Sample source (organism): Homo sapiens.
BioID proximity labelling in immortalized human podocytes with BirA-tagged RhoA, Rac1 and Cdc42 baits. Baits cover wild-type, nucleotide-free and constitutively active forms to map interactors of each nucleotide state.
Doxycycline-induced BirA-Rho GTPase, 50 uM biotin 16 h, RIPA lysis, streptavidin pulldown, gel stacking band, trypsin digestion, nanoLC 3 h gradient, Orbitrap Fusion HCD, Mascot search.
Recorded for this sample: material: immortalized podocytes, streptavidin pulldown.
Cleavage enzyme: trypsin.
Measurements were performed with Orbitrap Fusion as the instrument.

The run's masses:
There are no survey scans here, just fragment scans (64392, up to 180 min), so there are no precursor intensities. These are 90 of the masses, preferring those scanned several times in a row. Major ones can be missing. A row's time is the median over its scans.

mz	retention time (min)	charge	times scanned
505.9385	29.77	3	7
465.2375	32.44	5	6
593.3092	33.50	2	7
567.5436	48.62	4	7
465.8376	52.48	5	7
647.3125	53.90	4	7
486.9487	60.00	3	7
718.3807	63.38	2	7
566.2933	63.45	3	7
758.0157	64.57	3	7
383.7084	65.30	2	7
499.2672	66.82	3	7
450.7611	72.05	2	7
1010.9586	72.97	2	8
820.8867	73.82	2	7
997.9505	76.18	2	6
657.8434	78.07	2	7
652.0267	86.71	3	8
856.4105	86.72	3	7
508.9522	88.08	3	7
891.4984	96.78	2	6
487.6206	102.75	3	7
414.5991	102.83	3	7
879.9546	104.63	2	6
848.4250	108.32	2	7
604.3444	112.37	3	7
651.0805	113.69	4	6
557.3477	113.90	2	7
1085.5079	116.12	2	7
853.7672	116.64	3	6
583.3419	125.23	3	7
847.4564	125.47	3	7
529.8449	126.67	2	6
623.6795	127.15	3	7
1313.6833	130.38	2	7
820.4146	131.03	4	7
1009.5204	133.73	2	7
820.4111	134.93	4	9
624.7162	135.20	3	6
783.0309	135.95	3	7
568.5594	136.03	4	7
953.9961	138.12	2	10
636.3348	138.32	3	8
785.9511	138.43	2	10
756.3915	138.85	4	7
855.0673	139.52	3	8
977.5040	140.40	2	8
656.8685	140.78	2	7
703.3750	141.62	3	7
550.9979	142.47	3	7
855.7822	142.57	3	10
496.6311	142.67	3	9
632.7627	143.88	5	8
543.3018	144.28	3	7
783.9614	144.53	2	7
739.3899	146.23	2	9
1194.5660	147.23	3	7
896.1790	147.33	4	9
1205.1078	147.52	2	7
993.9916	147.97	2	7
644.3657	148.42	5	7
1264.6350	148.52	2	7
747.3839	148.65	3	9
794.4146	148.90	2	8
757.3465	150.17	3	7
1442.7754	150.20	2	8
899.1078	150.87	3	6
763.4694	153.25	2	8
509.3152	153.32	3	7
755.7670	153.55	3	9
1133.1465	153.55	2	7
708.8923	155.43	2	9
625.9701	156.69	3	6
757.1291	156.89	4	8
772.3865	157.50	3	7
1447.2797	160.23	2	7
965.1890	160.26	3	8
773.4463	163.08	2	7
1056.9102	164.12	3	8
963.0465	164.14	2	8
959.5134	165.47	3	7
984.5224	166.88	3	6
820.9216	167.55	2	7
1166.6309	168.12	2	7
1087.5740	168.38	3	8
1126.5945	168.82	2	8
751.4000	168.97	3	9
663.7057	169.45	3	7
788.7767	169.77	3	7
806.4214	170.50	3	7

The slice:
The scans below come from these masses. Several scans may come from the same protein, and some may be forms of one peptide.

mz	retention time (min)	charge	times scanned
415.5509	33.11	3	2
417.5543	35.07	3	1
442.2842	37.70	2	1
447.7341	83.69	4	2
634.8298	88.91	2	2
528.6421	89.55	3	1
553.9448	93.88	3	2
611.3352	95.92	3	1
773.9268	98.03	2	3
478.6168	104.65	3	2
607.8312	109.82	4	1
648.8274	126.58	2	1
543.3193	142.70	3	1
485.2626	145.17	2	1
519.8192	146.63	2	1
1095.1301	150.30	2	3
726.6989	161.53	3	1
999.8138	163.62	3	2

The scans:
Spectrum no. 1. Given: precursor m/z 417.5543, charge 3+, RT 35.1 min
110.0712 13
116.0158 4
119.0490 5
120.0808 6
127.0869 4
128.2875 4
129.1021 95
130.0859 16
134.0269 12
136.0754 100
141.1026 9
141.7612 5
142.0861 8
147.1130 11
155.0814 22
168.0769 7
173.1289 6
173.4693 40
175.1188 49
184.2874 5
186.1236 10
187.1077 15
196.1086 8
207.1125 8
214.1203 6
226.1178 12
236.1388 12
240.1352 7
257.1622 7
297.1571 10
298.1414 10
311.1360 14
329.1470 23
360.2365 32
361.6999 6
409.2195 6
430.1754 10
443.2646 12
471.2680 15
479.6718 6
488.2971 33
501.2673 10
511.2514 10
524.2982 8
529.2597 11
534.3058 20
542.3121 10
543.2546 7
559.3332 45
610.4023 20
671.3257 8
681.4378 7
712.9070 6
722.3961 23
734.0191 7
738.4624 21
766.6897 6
Candidate sequences: {"(fo)-GKDSLYAQGKR": "80%", "none of these": "20%"}
From: Large ribosomal subunit protein eL42 (RPL36A, P83881), if the peptide is right
Marked peaks:
mz,ion
136.0754,immonium Y
175.1188,y(1)
186.1236,a(2)
196.1086,b(2)-H2O
214.1203,b(2)
236.1388,y(4)-NH3++
311.1360,b(3)-H2O
329.1470,b(3)
360.2365,y(3)
361.6999,y(6)++
471.2680,y(4)-NH3
488.2971,y(4)
501.2673,a(5)
511.2514,b(5)-H2O
529.2597,b(5)
542.3121,y(5)-NH3
559.3332,y(5)
722.3961,y(6)

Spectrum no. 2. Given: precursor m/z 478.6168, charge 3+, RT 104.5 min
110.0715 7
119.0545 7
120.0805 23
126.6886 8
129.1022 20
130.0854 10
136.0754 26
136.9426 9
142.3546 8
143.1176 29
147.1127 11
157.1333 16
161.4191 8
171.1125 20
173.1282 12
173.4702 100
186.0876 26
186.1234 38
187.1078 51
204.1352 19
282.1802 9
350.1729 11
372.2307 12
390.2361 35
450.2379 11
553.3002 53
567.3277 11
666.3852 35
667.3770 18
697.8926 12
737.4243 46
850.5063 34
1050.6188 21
Candidate sequences: {"VANVSLLALYK(cm)GK": "75%", "none of these": "25%"}
From: Small ribosomal subunit protein uS12 (RPS23, P62266), if the peptide is right
Marked peaks:
mz,ion
129.1022,y(1)-H2O
130.0854,y(1)-NH3
136.0754,immonium Y
143.1176,a(2)
147.1127,y(1)
171.1125,b(2)
186.0876,int AN
186.1234,y(2)-H2O
187.1078,y(2)-NH3
204.1352,y(2)
350.1729,int YK(cm)
390.2361,y(3)
553.3002,y(4)
666.3852,y(5)
737.4243,y(6)
850.5063,y(7)
1050.6188,y(9)

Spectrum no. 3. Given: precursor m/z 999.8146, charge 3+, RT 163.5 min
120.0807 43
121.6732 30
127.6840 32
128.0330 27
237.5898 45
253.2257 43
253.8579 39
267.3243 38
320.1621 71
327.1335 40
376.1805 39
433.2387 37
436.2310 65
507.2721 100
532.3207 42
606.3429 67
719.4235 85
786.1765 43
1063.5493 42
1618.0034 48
Candidate sequences: {"ITAFVPNDGC(cm)LNFIEENDEVLVAGFGR": "60%", "none of these": "40%"}
From: Small ribosomal subunit protein uS12 (RPS23, P62266), if the peptide is right
Marked peaks:
mz,ion
120.0807,immonium F
320.1621,int TAF
327.1335,int PND
433.2387,b(4)
436.2310,y(4)
507.2721,y(5)
532.3207,b(5)
606.3429,y(6)
719.4235,y(7)

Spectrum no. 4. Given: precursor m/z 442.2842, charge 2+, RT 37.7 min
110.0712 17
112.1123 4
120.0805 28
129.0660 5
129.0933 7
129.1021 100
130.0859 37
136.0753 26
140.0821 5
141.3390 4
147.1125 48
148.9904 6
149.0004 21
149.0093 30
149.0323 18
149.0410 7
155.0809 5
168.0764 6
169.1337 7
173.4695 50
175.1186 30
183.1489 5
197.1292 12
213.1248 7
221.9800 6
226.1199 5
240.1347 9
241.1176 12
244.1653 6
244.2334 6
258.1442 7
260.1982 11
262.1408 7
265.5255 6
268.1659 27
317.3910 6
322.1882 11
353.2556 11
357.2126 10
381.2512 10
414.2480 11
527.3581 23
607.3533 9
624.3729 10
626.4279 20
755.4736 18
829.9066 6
Candidate sequences: {"KEVPVAIK": "99%"}
From: Ephrin type-A receptor 2 (EPHA2, P29317)
Marked peaks:
mz,ion
129.1021,y(1)-H2O
130.0859,y(1)-NH3
147.1125,y(1)
240.1347,b(2)-H2O
241.1176,b(2)-NH3
258.1442,b(2)
260.1982,y(2)
268.1659,b(5)-H2O++
357.2126,b(3)
381.2512,int PVAI
527.3581,y(5)
607.3533,b(6)-NH3
624.3729,b(6)
626.4279,y(6)
755.4736,y(7)

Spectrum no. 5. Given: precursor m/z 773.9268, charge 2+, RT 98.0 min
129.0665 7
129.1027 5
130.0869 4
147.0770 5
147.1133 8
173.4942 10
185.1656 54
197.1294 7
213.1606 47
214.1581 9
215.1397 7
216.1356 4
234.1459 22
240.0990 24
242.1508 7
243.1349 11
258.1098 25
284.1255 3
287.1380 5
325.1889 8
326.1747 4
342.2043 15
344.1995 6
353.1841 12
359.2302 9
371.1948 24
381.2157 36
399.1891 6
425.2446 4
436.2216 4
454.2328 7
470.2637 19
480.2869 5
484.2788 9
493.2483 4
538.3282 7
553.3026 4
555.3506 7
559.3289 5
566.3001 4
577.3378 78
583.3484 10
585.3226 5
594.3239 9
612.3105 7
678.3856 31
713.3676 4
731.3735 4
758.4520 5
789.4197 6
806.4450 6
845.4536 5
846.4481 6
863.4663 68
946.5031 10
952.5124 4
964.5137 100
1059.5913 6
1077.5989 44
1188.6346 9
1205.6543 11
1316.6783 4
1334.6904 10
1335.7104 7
Candidate sequences: {"VLEQLTGQTPVFSK": "99%"}
From: Large ribosomal subunit protein uL5 (RPL11, P62913)
Marked peaks:
mz,ion
129.1027,y(1)-H2O
130.0869,y(1)-NH3
147.1133,y(1)
185.1656,a(2)
197.1294,int PV
213.1606,b(2)
214.1581,int QL-CO
215.1397,int LT
216.1356,y(2)-H2O
234.1459,y(2)
240.0990,int EQ-H2O
242.1508,int QL
243.1349,int LE
258.1098,int EQ
287.1380,int TGQ
342.2043,b(3)
344.1995,int PVF
353.1841,int LEQ-H2O
371.1948,int LEQ
381.2157,y(3)
470.2637,b(4)
480.2869,y(4)
484.2788,int LEQL
555.3506,a(5)
559.3289,y(5)-H2O
577.3378,y(5)
583.3484,b(5)
594.3239,y(11)-H2O++
678.3856,y(6)
789.4197,y(7)-NH3
806.4450,y(7)
845.4536,y(8)-H2O
863.4663,y(8)
946.5031,y(9)-H2O
952.5124,b(9)-H2O
964.5137,y(9)
1059.5913,y(10)-H2O
1077.5989,y(10)
1188.6346,y(11)-NH3
1205.6543,y(11)
1334.6904,y(12)

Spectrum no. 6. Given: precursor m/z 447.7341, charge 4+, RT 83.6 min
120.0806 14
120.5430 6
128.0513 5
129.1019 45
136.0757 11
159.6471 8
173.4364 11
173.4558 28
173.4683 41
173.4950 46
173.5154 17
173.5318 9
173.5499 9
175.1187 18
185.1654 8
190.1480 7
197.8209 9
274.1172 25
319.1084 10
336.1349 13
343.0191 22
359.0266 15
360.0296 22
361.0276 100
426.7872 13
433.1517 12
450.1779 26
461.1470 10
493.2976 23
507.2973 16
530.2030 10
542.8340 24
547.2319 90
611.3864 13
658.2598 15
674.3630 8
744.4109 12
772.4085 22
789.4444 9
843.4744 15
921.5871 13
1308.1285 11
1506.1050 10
Candidate sequences: {"KIVLRLEC(cm)VEPNC(cm)R": "90%"}
From: Large ribosomal subunit protein eL42 (RPL36A, P83881) (or a close relative)
Marked peaks:
mz,ion
175.1187,y(1)
274.1172,y(4)++
319.1084,y(2)-NH3
336.1349,y(2)
426.7872,b(7)++
433.1517,y(3)-NH3
450.1779,y(3)
507.2973,b(8)++
530.2030,y(4)-NH3
547.2319,y(4)
658.2598,y(5)-H2O

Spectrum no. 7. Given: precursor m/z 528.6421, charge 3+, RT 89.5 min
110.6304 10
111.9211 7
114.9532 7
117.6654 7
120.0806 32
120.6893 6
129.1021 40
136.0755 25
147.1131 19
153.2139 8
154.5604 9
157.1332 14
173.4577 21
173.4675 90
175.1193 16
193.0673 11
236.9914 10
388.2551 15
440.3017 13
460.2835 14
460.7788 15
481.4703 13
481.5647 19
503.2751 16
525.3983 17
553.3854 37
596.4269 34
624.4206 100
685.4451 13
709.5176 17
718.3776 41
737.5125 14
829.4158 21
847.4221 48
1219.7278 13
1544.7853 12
Candidate sequences: {"RILGLAIESQDAGIK": "99%"}
From: Synaptosomal-associated protein 23 (SNAP23, O00161)
Marked peaks:
mz,ion
129.1021,y(1)-H2O
147.1131,y(1)
388.2551,y(4)
440.3017,b(4)
503.2751,y(5)
553.3854,b(5)
596.4269,a(6)
624.4206,b(6)
709.5176,a(7)
718.3776,y(7)
737.5125,b(7)
829.4158,y(8)-H2O
847.4221,y(8)

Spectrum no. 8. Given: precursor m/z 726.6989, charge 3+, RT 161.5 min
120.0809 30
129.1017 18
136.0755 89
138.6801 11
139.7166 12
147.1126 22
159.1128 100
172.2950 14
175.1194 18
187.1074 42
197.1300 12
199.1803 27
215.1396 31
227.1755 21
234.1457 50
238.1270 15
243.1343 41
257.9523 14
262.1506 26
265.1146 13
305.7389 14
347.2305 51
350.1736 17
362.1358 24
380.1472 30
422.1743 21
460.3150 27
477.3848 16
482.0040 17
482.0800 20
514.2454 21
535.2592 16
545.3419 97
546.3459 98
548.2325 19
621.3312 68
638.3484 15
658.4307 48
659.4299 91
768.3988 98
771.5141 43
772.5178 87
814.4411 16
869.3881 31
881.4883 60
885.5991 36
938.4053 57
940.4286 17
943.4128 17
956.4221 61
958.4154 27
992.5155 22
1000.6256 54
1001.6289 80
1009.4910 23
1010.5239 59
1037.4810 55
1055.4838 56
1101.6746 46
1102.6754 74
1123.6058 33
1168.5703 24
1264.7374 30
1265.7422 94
Candidate sequences: {"ILAC(cm)HGTDSVLELFC(cm)ILSK": "99%"}
From: WD repeat-containing protein 3 (WDR3, Q9UNX4)
Marked peaks:
mz,ion
120.0809,immonium F
129.1017,y(1)-H2O
147.1126,y(1)
199.1803,a(2)
227.1755,b(2)
234.1457,y(2)
347.2305,y(3)
422.1743,int LFC(cm)
460.3150,y(4)
535.2592,int LFC(cm)I
621.3312,y(5)
768.3988,y(6)
869.3881,b(8)
881.4883,y(7)
938.4053,b(9)-H2O
956.4221,b(9)
992.5155,y(8)-H2O
1010.5239,y(8)
1037.4810,b(10)-H2O
1055.4838,b(10)
1123.6058,y(9)
1168.5703,b(11)
Probably mixed in: SVYTDILIGLLSR (2+), giving y(1) 175.1194, b(2) 187.1074, y(2) 262.1506, b(3) 350.1736, y(5) 545.3419, y(6) 658.4307, y(7) 771.5141

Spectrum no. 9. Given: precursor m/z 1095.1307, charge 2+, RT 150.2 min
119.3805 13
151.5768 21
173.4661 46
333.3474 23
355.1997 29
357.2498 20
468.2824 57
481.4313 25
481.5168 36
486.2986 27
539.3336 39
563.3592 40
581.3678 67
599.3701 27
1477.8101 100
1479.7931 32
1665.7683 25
Candidate sequences: {"TLSALLLPAAGLDDVSLPVAPR": "60%", "none of these": "40%"}
From: Ras GTPase-activating-like protein IQGAP3 (IQGAP3, Q86VI3), if the peptide is right
Marked peaks:
mz,ion
355.1997,b(4)-H2O
468.2824,b(5)-H2O
486.2986,b(5)
539.3336,y(5)
581.3678,b(6)-H2O
599.3701,b(6)
1477.8101,y(15)

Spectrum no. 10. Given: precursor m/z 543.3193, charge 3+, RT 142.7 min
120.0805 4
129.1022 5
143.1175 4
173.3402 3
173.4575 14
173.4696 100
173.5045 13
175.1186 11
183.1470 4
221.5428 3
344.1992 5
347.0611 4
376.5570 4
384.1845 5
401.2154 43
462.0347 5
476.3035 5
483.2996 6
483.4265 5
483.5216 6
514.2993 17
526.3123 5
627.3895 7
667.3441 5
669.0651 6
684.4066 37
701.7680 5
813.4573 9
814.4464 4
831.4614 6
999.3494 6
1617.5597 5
Candidate sequences: {"LPVFSSLSLGLLPER": "90%"}
From: Protein FAM171A1 (FAM171A1, Q5VUB5)
Marked peaks:
mz,ion
120.0805,immonium F
175.1186,y(1)
183.1470,a(2)
344.1992,int PVF
384.1845,y(3)-NH3
401.2154,y(3)
514.2993,y(4)
627.3895,y(5)
684.4066,y(6)
813.4573,b(8)-H2O
831.4614,b(8)

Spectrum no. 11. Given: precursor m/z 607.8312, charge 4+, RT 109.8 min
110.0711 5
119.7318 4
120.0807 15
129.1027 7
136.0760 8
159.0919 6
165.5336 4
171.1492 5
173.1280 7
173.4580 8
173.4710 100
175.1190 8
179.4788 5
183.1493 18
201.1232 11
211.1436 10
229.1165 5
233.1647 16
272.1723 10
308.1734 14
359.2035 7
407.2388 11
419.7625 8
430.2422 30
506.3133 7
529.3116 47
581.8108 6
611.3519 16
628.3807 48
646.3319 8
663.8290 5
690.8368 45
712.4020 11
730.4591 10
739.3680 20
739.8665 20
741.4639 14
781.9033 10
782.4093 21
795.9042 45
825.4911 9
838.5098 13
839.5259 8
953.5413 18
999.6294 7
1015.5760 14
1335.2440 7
Candidate sequences: {"GLHVVEIREEC(cm)GPLPIVVASPR": "99%"}
From: Small ribosomal subunit protein uS5m (MRPS5, P82675)
Marked peaks:
mz,ion
110.0711,immonium H
175.1190,y(1)
183.1493,int PL-CO
211.1436,int PL
272.1723,y(2)
308.1734,b(3)
359.2035,y(3)
407.2388,b(4)
419.7625,y(8)++
430.2422,y(4)
506.3133,b(5)
529.3116,y(5)
581.8108,b(10)++
611.3519,y(6)-NH3
628.3807,y(6)
690.8368,b(12)++
739.3680,b(13)++
739.8665,b(13)++ isotope
741.4639,y(7)
795.9042,b(14)++
838.5098,y(8)
1015.5760,b(9)-H2O

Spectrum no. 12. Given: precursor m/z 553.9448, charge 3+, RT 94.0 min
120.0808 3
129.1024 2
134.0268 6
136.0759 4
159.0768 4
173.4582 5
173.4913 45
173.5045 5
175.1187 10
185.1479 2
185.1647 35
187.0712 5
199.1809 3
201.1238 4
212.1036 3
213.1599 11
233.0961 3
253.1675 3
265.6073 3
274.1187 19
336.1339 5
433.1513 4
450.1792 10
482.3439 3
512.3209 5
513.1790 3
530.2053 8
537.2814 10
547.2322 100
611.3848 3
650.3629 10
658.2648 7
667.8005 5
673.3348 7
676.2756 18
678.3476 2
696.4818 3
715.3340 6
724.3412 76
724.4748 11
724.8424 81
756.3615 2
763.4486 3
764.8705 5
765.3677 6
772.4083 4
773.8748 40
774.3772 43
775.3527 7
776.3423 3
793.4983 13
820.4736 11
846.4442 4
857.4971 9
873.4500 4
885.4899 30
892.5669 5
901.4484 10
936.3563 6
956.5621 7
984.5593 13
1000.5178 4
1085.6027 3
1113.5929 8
Against scan 6, this peptide measures about 128.09 Da lighter. Shared peaks include that scan's y(1), y(2), y(3), y(4) and y(4)++.
Candidate sequences: {"IVLRLEC(cm)VEPNC(cm)R": "99%"}
From: Large ribosomal subunit protein eL42 (RPL36A, P83881) (or a close relative)
Marked peaks:
mz,ion
175.1187,y(1)
185.1647,a(2)
212.1036,int PN
213.1599,b(2)
265.6073,y(4)-NH3++
274.1187,y(4)++
336.1339,y(2)
433.1513,y(3)-NH3
450.1792,y(3)
482.3439,b(4)
512.3209,int LRLE
530.2053,y(4)-NH3
547.2322,y(4)
658.2648,y(5)-H2O
667.8005,y(10)++
676.2756,y(5)
696.4818,a(6)
715.3340,y(11)-H2O++
724.3412,y(11)++
724.4748,b(6)
724.8424,y(11)++ isotope
764.8705,y(12)-H2O++
765.3677,y(12)-NH3++
773.8748,y(12)++
774.3772,y(12)++ isotope
775.3527,y(6)
857.4971,a(7)
885.4899,b(7)
936.3563,y(7)
956.5621,a(8)
984.5593,b(8)
1085.6027,a(9)
1113.5929,b(9)

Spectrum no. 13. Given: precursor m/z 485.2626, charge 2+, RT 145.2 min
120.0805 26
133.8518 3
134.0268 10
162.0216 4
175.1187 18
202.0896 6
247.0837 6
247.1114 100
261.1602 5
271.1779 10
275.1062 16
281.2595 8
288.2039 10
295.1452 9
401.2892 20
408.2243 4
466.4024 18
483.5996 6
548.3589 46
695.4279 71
Candidate sequences: {"C(cm)LFFLLR": "99%"}
From: WD repeat-containing protein 3 (WDR3, Q9UNX4)
Marked peaks:
mz,ion
120.0805,immonium F
134.0268,a(1)
175.1187,y(1)
247.1114,a(2)
261.1602,int LF
271.1779,y(2)-NH3
275.1062,b(2)
288.2039,y(2)
295.1452,int FF
401.2892,y(3)
548.3589,y(4)
695.4279,y(5)

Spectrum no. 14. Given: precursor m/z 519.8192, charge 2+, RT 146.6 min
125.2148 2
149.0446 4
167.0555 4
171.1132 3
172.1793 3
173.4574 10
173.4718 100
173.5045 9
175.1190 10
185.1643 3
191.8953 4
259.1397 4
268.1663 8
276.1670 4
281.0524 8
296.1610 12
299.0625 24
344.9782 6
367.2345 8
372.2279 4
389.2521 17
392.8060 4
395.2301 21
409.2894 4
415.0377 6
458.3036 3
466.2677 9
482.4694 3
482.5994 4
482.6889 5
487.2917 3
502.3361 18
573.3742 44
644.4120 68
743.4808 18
Candidate sequences: {"(pyro)-QLAVAATLLR": "50%", "(pyro)-QLAAVATLLR": "25%", "none of these": "25%"}
The order of two neighbouring residues is in doubt.
Marked peaks (first sequence):
mz,ion
171.1132,int AV
175.1190,y(1)
268.1663,a(3)
296.1610,b(3)
367.2345,a(4)
395.2301,b(4)
466.2677,b(5)
502.3361,y(4)
573.3742,y(5)
644.4120,y(6)
743.4808,y(7)

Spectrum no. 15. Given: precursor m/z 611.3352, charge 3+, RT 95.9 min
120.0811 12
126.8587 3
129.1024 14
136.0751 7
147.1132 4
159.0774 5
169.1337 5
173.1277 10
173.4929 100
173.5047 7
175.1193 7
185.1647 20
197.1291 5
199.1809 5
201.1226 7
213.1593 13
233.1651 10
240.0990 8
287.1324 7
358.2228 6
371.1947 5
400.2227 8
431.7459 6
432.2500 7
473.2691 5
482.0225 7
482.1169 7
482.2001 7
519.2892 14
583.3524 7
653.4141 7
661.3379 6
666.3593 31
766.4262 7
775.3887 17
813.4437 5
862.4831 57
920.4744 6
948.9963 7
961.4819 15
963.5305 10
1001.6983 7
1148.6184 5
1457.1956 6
Compared with scan 5, this peptide measures about 285.14 Da heavier. Shared peaks include scan 5's b(2) and b(5). Moved by the same mass: that scan's y(1) to 432.2500 (y(3) here), y(2) to 519.2892 (y(4) here), y(3) to 666.3593 (y(5) here), y(5) to 862.4831 (y(7) here), y(6) to 963.5305 (y(8) here).
Candidate sequences: {"VLEQLTGQTPVFSK(cm)AR": "70%", "none of these": "30%"}
From: Large ribosomal subunit protein uL5 (RPL11, P62913), if the peptide is right
Marked peaks:
mz,ion
120.0811,immonium F
175.1193,y(1)
185.1647,a(2)
213.1593,b(2)
371.1947,int LEQ
400.2227,int QLTG
431.7459,y(7)++
432.2500,y(3)
473.2691,y(8)-H2O++
519.2892,y(4)
583.3524,b(5)
666.3593,y(5)
862.4831,y(7)
963.5305,y(8)
1148.6184,y(10)

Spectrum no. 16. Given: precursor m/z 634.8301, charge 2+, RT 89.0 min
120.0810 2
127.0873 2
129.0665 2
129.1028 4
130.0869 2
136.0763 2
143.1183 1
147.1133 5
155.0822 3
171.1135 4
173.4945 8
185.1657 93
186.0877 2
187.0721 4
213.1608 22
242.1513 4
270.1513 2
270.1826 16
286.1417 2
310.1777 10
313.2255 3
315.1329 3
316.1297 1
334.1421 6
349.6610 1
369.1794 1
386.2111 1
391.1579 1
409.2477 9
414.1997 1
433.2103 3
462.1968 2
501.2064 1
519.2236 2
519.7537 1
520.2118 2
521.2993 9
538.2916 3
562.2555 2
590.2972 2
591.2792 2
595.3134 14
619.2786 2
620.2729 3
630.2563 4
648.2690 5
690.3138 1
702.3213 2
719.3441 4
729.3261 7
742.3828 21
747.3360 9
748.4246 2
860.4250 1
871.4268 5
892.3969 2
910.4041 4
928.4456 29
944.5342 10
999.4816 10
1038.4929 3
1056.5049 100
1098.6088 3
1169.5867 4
Candidate sequences: {"VIGAGEFGEVYK": "99%"}
From: Ephrin type-A receptor 2 (EPHA2, P29317) (or a close relative)
Marked peaks:
mz,ion
120.0810,immonium F
129.0665,int GA
129.1028,y(1)-H2O
130.0869,y(1)-NH3
136.0763,immonium Y
143.1183,int IG-CO
147.1133,y(1)
171.1135,int IG
185.1657,a(2)
186.0877,int GAG
187.0721,int GE
213.1608,b(2)
242.1513,int IGA
270.1826,b(3)
286.1417,int GEV
310.1777,y(2)
315.1329,int GAGE
316.1297,int GEF-H2O
334.1421,int GEF
409.2477,y(3)
433.2103,int FGEV
519.7537,y(10)-H2O++
538.2916,y(4)
595.3134,y(5)
742.3828,y(6)
860.4250,b(9)
871.4268,y(7)
928.4456,y(8)
999.4816,y(9)
1038.4929,y(10)-H2O
1056.5049,y(10)
1169.5867,y(11)

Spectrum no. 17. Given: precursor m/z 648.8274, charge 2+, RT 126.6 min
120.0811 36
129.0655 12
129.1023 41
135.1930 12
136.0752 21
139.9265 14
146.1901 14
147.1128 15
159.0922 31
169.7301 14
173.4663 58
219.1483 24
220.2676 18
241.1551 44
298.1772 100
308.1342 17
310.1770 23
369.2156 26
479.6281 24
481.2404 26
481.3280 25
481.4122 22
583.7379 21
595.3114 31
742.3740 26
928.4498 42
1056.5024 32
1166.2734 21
Against scan 16, the neutral mass is about 27.99 Da heavier. Recurring here: scan 16's y(1), y(2), y(5), y(6), y(8) and y(10). Moved by the same mass: that scan's b(2) to 241.1551, b(3) to 298.1772.
Candidate sequences: {"(fo)-VIGAGEFGEVYK": "90%"}
From: Ephrin type-A receptor 2 (EPHA2, P29317) (or a close relative)
Marked peaks:
mz,ion
120.0811,immonium F
129.0655,int GA
129.1023,y(1)-H2O
136.0752,immonium Y
147.1128,y(1)
241.1551,b(2)
298.1772,b(3)
310.1770,y(2)
369.2156,b(4)
595.3114,y(5)
742.3740,y(6)
928.4498,y(8)
1056.5024,y(10)

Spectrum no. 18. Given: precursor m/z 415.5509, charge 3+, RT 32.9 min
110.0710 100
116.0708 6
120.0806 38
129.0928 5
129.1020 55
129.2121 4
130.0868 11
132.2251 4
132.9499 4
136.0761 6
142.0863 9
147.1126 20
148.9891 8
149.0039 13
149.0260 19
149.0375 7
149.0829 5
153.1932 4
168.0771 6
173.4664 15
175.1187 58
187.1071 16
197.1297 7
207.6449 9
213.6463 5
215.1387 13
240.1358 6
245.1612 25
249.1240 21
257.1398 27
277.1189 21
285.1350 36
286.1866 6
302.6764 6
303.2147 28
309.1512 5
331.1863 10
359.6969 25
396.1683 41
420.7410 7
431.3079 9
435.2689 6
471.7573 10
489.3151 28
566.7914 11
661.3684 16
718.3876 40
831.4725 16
Candidate sequences: {"HFELGGDK(cm)KR": "75%", "none of these": "25%"}
From: Large ribosomal subunit protein eL42 (RPL36A, P83881) (or a close relative), if the peptide is right
Marked peaks:
mz,ion
110.0710,immonium H
120.0806,immonium F
175.1187,y(1)
245.1612,y(3)++
249.1240,int FE-CO
257.1398,a(2)
277.1189,int FE
285.1350,b(2)
286.1866,y(2)-NH3
302.6764,y(4)++
303.2147,y(2)
331.1863,y(5)++
359.6969,y(6)++
396.1683,b(3)-H2O
471.7573,y(8)-H2O++
489.3151,y(3)
661.3684,y(5)
718.3876,y(6)
831.4725,y(7)

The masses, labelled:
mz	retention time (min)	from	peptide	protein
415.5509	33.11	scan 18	HFELGGDK(cm)KR (uncertain)	RPL36A (or a close relative), if the peptide is right
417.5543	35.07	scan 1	(fo)-GKDSLYAQGKR (uncertain)	RPL36A, if the peptide is right
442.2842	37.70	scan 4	KEVPVAIK	EPHA2
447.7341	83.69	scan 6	KIVLRLEC(cm)VEPNC(cm)R	RPL36A (or a close relative)
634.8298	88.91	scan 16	VIGAGEFGEVYK	EPHA2 (or a close relative)
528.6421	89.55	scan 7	RILGLAIESQDAGIK	SNAP23
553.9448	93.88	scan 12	IVLRLEC(cm)VEPNC(cm)R	RPL36A (or a close relative)
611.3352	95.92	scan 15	VLEQLTGQTPVFSK(cm)AR (uncertain)	RPL11, if the peptide is right
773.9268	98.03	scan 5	VLEQLTGQTPVFSK	RPL11
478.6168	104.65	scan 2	VANVSLLALYK(cm)GK (uncertain)	RPS23, if the peptide is right
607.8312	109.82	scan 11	GLHVVEIREEC(cm)GPLPIVVASPR	MRPS5
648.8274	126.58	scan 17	(fo)-VIGAGEFGEVYK	EPHA2 (or a close relative)
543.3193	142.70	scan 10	LPVFSSLSLGLLPER	FAM171A1
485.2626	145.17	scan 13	C(cm)LFFLLR	WDR3
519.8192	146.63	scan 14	(pyro)-QLAVAATLLR (only a guess)	-
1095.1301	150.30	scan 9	TLSALLLPAAGLDDVSLPVAPR (uncertain)	IQGAP3, if the peptide is right
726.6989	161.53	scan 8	ILAC(cm)HGTDSVLELFC(cm)ILSK	WDR3
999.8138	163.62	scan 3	ITAFVPNDGC(cm)LNFIEENDEVLVAGFGR (uncertain)	RPS23, if the peptide is right

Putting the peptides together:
- Scans 4, 16 and 17: 2 peptides of Ephrin type-A receptor 2 (EPHA2, P29317). These scans cover residues 618-629 and 639-646 of its 976 residues. 1 of the peptides could also come from a close relative.
- Scans 6 and 12: 2 peptides of Large ribosomal subunit protein eL42 (RPL36A, P83881). These scans cover residues 65-78 of its 106 residues. Each could also come from a close relative. Scans 1 and 18 may belong here too.
- Scans 8 and 13: 2 peptides of WD repeat-containing protein 3 (WDR3, Q9UNX4). These scans cover residues 293-311 and 855-861 of its 943 residues.